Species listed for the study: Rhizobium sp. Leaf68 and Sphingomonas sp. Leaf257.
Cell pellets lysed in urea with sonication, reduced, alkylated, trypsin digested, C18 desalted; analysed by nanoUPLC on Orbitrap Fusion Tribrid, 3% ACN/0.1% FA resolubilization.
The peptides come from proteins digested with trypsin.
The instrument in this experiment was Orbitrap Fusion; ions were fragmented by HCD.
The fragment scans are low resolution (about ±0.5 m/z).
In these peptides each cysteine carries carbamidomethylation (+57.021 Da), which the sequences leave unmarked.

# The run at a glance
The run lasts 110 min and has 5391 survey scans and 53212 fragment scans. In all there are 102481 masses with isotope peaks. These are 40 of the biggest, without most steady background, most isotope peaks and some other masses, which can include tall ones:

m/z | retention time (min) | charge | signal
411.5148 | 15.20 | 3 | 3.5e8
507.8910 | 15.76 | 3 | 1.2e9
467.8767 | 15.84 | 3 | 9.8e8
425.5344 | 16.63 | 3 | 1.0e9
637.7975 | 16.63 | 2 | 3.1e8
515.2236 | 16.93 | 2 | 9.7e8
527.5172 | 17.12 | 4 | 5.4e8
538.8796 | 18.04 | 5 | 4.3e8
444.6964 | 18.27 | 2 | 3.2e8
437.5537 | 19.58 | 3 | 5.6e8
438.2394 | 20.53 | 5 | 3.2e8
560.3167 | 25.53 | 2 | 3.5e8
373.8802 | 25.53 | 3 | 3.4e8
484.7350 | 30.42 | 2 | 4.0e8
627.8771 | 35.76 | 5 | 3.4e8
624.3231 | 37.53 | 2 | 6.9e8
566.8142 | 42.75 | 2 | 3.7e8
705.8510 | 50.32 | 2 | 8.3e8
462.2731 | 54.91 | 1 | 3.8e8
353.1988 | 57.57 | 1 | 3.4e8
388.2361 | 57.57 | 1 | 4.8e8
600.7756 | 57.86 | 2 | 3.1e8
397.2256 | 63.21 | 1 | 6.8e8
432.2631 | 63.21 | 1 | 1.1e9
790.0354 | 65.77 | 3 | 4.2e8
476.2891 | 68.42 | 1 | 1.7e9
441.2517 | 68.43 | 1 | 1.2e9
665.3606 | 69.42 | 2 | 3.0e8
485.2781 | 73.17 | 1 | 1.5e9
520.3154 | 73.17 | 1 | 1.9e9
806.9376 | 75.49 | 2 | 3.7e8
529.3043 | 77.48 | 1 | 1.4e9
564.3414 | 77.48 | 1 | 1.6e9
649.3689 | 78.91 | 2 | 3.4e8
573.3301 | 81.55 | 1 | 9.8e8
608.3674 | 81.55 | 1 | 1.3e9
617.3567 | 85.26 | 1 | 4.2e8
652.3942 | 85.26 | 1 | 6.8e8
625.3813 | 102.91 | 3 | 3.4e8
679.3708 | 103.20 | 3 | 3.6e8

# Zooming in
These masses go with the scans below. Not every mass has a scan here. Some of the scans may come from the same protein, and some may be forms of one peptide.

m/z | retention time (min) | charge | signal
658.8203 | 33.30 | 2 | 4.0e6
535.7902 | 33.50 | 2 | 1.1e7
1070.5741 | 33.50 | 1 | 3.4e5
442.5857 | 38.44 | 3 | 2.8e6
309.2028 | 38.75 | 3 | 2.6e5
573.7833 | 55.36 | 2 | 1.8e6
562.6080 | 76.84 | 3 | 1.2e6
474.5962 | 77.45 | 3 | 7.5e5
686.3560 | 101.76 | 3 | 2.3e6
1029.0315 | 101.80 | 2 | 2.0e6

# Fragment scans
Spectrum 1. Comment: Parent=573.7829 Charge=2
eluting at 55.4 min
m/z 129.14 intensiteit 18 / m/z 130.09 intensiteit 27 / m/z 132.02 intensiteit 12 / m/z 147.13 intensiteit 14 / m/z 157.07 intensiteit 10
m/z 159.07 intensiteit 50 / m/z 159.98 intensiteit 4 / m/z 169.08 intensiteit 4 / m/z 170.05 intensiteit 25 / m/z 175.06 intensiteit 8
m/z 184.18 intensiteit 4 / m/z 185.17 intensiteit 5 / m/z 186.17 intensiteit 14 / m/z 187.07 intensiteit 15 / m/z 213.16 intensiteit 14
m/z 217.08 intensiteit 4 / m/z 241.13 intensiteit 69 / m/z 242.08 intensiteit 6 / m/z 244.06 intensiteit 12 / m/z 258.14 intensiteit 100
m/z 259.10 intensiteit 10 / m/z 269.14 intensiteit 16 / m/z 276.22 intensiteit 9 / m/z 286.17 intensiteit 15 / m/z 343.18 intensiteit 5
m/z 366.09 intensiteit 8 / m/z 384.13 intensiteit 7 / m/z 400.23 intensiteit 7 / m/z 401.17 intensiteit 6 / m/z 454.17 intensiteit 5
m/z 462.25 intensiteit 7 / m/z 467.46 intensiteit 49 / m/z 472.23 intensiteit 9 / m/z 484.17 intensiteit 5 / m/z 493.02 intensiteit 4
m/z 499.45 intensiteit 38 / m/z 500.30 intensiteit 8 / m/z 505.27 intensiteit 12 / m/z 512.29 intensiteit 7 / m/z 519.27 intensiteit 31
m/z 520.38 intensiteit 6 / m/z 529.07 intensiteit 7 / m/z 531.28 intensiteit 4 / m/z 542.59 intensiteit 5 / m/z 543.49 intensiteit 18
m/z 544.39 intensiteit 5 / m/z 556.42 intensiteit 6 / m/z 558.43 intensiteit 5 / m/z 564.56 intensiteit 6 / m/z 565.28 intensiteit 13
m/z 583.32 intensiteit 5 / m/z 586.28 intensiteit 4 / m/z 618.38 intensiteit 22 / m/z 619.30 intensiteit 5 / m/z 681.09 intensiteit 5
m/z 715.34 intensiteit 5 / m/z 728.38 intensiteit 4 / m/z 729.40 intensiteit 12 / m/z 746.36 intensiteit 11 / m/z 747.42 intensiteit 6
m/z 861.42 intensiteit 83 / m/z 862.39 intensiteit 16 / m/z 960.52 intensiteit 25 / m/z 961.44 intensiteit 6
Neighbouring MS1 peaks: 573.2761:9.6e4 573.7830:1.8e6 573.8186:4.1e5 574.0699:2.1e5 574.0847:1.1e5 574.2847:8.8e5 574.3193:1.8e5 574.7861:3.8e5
Call: WVDQVGWEK
Confidence in the match: 0.99
Competing matches: none found
Assigned peaks: y1-H2O (129.14), y1-NH3 (130.09), y1 (147.13), a2 (258.14), b2-NH3 (269.14), y2 (276.22), b2 (286.17), b3-NH3 (384.13), b3 (401.17), y3 (462.25), b4-NH3 (512.29), y4 (519.27), y4 13C (520.38), y5 (618.38), y5 13C (619.30), y6-H2O (728.38), y6-NH3 (729.40), y6 (746.36), y6 13C (747.42), y7 (861.42), y7 13C (862.39), y8 (960.52), y8 13C (961.44)

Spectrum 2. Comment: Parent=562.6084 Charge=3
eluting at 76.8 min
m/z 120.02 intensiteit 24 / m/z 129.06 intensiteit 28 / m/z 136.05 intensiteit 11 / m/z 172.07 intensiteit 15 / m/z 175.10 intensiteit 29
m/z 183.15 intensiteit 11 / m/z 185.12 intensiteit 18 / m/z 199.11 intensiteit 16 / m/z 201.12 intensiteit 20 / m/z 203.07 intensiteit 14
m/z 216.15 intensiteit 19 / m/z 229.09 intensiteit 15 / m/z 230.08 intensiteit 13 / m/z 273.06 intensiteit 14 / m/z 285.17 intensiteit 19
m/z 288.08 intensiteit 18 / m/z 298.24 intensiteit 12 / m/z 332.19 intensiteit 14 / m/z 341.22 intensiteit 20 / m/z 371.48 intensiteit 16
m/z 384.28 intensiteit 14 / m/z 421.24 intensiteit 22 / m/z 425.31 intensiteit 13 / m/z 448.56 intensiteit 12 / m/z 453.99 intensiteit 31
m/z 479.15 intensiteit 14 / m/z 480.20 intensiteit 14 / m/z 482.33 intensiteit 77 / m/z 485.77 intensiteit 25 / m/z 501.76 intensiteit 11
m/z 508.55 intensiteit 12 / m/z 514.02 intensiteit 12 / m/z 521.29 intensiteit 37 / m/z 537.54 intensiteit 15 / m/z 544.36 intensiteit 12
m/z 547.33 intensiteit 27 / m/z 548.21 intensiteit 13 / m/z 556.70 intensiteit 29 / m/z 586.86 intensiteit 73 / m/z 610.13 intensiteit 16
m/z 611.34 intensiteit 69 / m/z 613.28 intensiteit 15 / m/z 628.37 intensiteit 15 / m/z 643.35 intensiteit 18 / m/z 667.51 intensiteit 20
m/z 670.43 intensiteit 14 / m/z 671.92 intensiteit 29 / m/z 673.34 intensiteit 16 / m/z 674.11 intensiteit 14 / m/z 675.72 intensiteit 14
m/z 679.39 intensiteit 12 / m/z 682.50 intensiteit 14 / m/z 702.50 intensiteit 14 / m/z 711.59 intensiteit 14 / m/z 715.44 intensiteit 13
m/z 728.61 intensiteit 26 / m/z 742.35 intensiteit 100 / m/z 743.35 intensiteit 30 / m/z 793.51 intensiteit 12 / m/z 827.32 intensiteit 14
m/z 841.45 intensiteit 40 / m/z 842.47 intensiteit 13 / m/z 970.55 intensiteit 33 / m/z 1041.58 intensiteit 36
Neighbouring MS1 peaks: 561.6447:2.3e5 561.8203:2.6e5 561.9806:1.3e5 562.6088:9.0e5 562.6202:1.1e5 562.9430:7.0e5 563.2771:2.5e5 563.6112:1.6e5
Call: GATNGLMAEVMEGHLR
Confidence in the match: 0.99
Competing matches: none found
Assigned peaks: b2 (129.06), y1 (175.10), y2 (288.08), y7²⁺ (421.24), y3 (425.31), y12³⁺ (448.56), y4 (482.33), y8²⁺ (485.77), y9²⁺ (521.29), p-H2O³⁺ (556.70), y10²⁺ (586.86), y5 (611.34), y11²⁺ (643.35), y12²⁺ (671.92), y6 (742.35), y6 13C (743.35), y7 (841.45), y7 13C (842.47), y8 (970.55), y9 (1041.58)

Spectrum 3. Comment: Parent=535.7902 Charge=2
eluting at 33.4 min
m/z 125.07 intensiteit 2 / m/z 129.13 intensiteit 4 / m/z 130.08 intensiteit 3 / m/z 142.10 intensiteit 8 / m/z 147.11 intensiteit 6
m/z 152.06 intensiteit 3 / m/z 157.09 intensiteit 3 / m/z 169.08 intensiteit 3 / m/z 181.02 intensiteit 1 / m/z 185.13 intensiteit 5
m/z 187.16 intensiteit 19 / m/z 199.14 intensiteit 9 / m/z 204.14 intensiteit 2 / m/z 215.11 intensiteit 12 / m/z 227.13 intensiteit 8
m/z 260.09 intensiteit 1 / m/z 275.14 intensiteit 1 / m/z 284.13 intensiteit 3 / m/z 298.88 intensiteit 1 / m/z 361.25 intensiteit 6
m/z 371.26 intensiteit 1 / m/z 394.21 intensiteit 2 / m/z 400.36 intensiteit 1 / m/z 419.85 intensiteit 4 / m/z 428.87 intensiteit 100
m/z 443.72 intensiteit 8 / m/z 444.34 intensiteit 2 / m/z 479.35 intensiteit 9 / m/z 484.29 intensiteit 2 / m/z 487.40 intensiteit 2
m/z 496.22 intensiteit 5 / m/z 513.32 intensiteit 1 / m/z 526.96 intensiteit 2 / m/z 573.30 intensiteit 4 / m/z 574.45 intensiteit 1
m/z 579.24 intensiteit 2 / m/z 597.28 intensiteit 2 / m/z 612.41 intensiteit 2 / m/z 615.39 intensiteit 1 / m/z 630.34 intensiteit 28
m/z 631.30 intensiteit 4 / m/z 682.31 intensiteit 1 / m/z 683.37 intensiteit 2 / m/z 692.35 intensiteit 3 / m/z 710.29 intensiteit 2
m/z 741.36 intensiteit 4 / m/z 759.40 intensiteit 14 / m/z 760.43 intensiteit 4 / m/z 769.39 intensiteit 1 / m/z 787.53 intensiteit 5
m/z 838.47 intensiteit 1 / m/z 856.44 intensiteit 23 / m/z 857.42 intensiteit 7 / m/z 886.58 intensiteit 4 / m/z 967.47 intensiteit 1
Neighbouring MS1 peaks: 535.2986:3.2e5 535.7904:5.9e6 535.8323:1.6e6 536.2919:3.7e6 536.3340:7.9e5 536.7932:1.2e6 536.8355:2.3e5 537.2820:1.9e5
Call: LTPEGPDTLK
Confidence in the match: 0.99
Competing matches: none found
Assigned peaks: y1-H2O (129.13), y1 (147.11), a2 (187.16), b2 (215.11), a3 (284.13), y3 (361.25), y8²⁺ (428.87), y9²⁺ (479.35), p-H2O²⁺ (526.96), y5 (573.30), y5 13C (574.45), y6-H2O (612.41), y6 (630.34), y6 13C (631.30), b7-H2O (692.35), b7 (710.29), y7-H2O (741.36), y7 (759.40), y7 13C (760.43), y8 (856.44), y8 13C (857.42)

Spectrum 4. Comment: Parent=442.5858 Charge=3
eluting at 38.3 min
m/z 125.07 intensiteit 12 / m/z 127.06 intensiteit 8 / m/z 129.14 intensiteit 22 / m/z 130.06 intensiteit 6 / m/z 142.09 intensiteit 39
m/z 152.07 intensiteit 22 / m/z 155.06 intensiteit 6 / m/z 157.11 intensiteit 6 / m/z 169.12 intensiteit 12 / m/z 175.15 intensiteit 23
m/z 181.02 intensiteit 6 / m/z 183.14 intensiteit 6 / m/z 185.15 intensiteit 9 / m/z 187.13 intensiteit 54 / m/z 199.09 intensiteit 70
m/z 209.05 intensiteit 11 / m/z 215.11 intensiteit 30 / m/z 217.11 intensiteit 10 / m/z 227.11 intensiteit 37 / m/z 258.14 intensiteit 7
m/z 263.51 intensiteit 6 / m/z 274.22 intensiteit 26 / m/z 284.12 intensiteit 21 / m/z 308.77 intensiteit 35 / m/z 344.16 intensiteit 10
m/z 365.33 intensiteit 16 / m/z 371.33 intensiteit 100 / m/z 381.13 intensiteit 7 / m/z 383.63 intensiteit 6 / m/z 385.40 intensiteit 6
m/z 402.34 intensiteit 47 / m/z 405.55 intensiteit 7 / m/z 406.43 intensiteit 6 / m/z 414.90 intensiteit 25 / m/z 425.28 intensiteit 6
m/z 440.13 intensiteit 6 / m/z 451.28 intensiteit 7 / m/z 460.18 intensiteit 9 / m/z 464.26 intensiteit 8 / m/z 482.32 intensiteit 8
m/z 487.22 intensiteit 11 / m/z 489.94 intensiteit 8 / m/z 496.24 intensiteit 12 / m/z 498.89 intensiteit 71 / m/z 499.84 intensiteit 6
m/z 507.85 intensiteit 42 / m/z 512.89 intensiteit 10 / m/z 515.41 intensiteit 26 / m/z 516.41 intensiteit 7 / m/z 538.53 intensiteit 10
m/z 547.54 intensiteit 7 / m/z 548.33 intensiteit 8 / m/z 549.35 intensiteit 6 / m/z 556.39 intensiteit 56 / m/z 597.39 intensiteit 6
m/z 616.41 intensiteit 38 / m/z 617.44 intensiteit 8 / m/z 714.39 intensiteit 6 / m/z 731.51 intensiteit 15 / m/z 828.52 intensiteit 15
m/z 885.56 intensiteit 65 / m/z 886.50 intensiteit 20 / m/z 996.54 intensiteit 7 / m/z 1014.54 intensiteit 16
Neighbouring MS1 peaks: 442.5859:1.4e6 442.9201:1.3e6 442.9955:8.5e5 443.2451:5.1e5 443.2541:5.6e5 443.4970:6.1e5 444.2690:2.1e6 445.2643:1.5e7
Relative to scan 3, this peptide measures about 255.17 Da heavier. Shared peaks include that scan's b2. Moved by the same mass: that scan's y1 to 402.34 (y3 here), y3 to 616.41 (y5 here), y5 to 828.52 (y7 here), y6 to 885.56 (y8 here), y7 to 1014.54 (y9 here).
Call: LTPEGPDTLKVR
Confidence in the match: 0.99
Competing matches: none found
Assigned peaks: y1-H2O (157.11), y1 (175.15), a2 (187.13), b2 (215.11), y4²⁺ (258.14), y2 (274.22), y5²⁺ (308.77), y10³⁺ (371.33), y3 (402.34), y7²⁺ (414.90), y9²⁺ (507.85), y4 (515.41), y4 13C (516.41), y10²⁺ (556.39), y5 (616.41), y5 13C (617.44), y6 (731.51), y7 (828.52), y8 (885.56), y8 13C (886.50), y9-H2O (996.54), y9 (1014.54)

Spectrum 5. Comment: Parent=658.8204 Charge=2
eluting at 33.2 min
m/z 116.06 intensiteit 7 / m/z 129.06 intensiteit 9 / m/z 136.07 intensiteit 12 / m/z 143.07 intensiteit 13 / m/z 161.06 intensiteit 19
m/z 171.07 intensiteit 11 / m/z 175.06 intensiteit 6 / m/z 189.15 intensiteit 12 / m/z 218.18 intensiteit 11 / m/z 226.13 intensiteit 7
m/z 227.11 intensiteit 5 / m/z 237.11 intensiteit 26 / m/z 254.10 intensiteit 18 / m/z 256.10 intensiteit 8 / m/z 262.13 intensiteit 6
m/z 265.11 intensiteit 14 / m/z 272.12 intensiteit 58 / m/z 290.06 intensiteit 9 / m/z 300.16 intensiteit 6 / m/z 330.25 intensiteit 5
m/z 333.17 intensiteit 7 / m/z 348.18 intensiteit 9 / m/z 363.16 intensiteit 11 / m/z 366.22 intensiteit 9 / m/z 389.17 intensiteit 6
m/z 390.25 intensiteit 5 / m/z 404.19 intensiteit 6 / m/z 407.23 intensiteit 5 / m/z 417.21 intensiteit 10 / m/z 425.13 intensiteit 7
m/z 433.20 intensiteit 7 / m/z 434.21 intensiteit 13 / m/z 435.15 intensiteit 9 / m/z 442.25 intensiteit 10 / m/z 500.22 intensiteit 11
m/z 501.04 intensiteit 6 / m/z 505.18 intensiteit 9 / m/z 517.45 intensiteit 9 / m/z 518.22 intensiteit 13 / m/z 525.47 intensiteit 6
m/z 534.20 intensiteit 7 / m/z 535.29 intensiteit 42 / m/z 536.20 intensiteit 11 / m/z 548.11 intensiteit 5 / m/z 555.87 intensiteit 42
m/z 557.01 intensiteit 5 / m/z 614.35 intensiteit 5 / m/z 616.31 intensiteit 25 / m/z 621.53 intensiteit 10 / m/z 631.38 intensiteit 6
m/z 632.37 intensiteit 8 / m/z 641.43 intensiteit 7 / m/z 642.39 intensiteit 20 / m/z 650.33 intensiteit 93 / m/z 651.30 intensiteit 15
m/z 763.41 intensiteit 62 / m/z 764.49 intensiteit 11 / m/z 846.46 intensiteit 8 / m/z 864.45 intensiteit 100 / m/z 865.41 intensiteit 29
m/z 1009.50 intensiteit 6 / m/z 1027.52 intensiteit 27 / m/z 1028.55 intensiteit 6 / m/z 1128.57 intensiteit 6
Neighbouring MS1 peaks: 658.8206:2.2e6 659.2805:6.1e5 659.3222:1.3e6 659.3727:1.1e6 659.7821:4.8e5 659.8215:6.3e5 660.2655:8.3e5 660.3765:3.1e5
Call: STTYTLDTATSR
Confidence in the match: 0.99
Competing matches: none found
Assigned peaks: imm. Y (136.07), a2 (161.06), b2-H2O (171.07), y1 (175.06), b2 (189.15), b3-H2O (272.12), b3 (290.06), y3 (363.16), y4-NH3 (417.21), a4 (425.13), y4 (434.21), y5-NH3 (518.22), y5 (535.29), y10-H2O²⁺ (555.87), y6-H2O (632.37), y6 (650.33), y6 13C (651.30), y7 (763.41), y7 13C (764.49), y8-H2O (846.46), y8 (864.45), y9-H2O (1009.50), y9 (1027.52), y9 13C (1028.55), y10 (1128.57)

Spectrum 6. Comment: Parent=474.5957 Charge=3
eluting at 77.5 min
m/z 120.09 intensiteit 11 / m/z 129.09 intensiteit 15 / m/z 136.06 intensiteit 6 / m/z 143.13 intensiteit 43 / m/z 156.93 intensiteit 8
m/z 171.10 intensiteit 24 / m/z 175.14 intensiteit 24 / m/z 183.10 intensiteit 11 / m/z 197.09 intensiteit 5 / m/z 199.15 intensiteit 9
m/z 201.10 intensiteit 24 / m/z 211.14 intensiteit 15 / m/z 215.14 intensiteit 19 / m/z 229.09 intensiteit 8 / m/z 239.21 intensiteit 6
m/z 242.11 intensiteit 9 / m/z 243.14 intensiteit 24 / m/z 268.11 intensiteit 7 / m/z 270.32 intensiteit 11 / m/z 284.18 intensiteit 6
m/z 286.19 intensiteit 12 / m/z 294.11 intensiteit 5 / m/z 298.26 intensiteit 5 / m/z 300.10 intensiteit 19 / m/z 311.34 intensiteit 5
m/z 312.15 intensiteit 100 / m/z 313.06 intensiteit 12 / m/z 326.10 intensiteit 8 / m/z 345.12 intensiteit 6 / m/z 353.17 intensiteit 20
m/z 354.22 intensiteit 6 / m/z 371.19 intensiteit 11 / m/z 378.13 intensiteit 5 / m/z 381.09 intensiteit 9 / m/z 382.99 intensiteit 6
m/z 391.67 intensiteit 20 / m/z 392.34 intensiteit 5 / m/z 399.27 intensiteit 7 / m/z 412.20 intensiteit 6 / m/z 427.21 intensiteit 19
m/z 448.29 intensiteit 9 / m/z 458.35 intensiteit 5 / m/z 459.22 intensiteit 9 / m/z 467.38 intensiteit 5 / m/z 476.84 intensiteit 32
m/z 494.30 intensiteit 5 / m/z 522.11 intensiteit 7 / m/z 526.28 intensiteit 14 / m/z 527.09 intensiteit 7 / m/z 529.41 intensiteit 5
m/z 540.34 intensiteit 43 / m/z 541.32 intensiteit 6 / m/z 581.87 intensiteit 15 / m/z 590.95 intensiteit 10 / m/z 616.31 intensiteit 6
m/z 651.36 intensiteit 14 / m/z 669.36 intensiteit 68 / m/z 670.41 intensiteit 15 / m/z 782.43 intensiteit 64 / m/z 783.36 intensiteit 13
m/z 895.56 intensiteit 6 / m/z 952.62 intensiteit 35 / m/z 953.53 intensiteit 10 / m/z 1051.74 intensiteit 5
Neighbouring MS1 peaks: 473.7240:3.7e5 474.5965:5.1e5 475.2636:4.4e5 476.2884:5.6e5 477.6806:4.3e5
Call: AGIEVGLLELDHR
Confidence in the match: 0.99
Competing matches: none found
Assigned peaks: b2 (129.09), y1 (175.14), b3 (242.11), y2-H2O (294.11), y2 (312.15), b4-H2O (353.17), b4-H2O 13C (354.22), b4 (371.19), y6²⁺ (391.67), y3 (427.21), y7²⁺ (448.29), y8²⁺ (476.84), y9²⁺ (526.28), y4 (540.34), y4 13C (541.32), y10-H2O²⁺ (581.87), y10²⁺ (590.95), y5-H2O (651.36), y5 (669.36), y5 13C (670.41), y6 (782.43), y6 13C (783.36), y7 (895.56), y8 (952.62), y8 13C (953.53), y9 (1051.74)

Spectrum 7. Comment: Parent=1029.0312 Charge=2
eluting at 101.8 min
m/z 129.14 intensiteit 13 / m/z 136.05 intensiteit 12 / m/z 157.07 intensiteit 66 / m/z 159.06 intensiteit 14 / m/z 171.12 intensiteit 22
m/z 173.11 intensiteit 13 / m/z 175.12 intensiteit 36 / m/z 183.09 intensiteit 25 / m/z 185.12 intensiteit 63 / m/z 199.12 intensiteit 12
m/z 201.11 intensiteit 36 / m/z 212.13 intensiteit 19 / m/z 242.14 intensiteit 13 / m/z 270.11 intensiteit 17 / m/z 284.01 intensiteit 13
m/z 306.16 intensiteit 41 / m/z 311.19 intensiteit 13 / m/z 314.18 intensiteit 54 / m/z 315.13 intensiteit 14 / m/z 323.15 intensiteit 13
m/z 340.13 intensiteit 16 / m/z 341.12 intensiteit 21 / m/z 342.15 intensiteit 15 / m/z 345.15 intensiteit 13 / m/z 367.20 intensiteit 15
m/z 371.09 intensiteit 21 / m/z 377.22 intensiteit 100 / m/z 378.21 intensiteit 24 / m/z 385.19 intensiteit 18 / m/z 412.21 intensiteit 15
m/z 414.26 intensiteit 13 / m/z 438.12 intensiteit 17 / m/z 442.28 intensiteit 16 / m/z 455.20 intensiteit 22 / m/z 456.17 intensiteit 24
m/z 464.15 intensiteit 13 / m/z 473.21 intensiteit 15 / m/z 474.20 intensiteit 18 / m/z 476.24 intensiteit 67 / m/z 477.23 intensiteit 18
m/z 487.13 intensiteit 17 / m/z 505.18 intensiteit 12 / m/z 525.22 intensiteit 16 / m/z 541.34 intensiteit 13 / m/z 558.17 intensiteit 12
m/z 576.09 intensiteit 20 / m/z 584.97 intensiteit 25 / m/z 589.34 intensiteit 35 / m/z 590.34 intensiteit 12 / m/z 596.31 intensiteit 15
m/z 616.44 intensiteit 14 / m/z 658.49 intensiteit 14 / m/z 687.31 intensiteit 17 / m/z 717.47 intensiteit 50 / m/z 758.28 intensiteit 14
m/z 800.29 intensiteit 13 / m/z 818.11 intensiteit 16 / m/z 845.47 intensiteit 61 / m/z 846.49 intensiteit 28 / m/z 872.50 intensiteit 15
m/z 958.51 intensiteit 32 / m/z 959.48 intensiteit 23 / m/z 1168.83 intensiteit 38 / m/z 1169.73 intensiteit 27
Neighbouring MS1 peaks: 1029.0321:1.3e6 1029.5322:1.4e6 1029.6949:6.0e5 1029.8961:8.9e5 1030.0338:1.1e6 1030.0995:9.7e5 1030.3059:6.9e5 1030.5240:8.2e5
Call: AIEAGTDCAPLLQQIVAMR
Confidence in the match: 0.99
Competing matches: none found
Assigned peaks: a2 or y1-H2O (157.07), y1 (175.12), b2 (185.12), y2 (306.16), b3 (314.18), b4-H2O (367.20), y3 (377.22), y3 13C (378.21), b4 (385.19), a5 (414.26), b5 (442.28), y4 (476.24), y4 13C (477.23), b6-H2O (525.22), y10²⁺ (584.97), y5 (589.34), y5 13C (590.34), y6 (717.47), b8-H2O (800.29), y7 (845.47), y7 13C (846.49), y16²⁺ (872.50), y8 (958.51), y8 13C (959.48), y10 (1168.83), y10 13C (1169.73)

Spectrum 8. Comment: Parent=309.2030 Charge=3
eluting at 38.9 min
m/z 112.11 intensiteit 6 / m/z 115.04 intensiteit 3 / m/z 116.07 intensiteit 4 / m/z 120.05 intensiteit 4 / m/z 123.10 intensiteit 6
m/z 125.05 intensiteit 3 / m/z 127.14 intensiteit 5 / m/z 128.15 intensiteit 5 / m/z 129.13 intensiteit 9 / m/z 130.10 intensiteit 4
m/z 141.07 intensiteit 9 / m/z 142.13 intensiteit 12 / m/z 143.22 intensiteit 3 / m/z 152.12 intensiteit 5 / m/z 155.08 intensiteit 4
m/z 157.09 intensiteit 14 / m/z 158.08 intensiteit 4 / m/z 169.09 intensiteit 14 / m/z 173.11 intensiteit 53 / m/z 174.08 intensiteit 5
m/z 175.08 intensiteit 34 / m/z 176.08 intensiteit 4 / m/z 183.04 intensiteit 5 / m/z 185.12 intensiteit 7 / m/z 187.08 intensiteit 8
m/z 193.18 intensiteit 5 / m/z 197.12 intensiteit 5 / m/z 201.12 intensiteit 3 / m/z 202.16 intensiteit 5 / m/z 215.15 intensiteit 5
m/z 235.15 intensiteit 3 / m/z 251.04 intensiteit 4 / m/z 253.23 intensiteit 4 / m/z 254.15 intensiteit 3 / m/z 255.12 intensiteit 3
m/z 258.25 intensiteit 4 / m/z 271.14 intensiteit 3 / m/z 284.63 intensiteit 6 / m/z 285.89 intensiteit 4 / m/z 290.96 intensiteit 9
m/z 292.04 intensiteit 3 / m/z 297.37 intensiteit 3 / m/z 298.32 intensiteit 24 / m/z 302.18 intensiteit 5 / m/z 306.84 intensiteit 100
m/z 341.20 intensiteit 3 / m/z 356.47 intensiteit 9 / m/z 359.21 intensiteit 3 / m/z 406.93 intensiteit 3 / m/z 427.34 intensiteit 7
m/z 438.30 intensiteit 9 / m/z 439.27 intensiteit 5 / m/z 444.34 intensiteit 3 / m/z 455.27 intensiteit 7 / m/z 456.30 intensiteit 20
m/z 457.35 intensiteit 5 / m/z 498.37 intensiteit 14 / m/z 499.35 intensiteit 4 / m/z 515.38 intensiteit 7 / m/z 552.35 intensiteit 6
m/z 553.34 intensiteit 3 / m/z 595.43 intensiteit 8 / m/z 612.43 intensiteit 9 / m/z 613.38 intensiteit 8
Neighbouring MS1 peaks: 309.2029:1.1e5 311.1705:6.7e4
Call: LTVPAIRR
Confidence in the match: 0.98
Competing matches: none found
Assigned peaks: y1-H2O (157.09), y1 (175.08), b2 (215.15), y5²⁺ (306.84), y6²⁺ (356.47), y3 (444.34), y4-NH3 (498.37), y4-NH3 13C (499.35), y4 (515.38), b6 (595.43), y5 (612.43)

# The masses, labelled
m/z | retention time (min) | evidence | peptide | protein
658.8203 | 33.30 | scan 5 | STTYTLDTATSR | panB
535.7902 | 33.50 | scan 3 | LTPEGPDTLK | DUF2147 domain-containing protein (A0A7Y7UP46)
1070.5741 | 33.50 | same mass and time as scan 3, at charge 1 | LTPEGPDTLK | DUF2147 domain-containing protein (A0A7Y7UP46)
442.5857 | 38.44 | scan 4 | LTPEGPDTLKVR | DUF2147 domain-containing protein (A0A7Y7UP46)
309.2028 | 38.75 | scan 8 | LTVPAIRR | panB
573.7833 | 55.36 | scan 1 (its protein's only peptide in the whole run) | WVDQVGWEK | ArsC family reductase (A0ABU5LL72) (rests on one peptide)
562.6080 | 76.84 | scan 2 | GATNGLMAEVMEGHLR | Metal/formaldehyde-sensitive transcriptional repressor (A0A7Y7USA3)
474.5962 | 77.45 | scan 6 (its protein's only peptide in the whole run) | AGIEVGLLELDHR | GNAT family N-acetyltransferase (A0A7Y7UQX4) (rests on one peptide)
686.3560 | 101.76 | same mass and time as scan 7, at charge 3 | AIEAGTDCAPLLQQIVAMR | Metal/formaldehyde-sensitive transcriptional repressor (A0A7Y7USA3)
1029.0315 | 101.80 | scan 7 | AIEAGTDCAPLLQQIVAMR | Metal/formaldehyde-sensitive transcriptional repressor (A0A7Y7USA3)

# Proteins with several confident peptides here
- Scans 2 and 7: 2 peptides of Metal/formaldehyde-sensitive transcriptional repressor (HKX05_05190, A0A7Y7USA3, Sphingomonas sanguinis). These scans cover residues 28-62 of its 96 residues.
- Scans 3 and 4: 2 peptides of DUF2147 domain-containing protein (HKX05_01780, A0A7Y7UP46, Sphingomonas sanguinis). These scans cover residues 109-120 of its 137 residues.
- Scans 5 and 8: 2 peptides of 3-methyl-2-oxobutanoate hydroxymethyltransferase (panB, A0A7Y7QUK0, Sphingomonas sanguinis). These scans cover residues 2-13 and 24-31 of its 288 residues.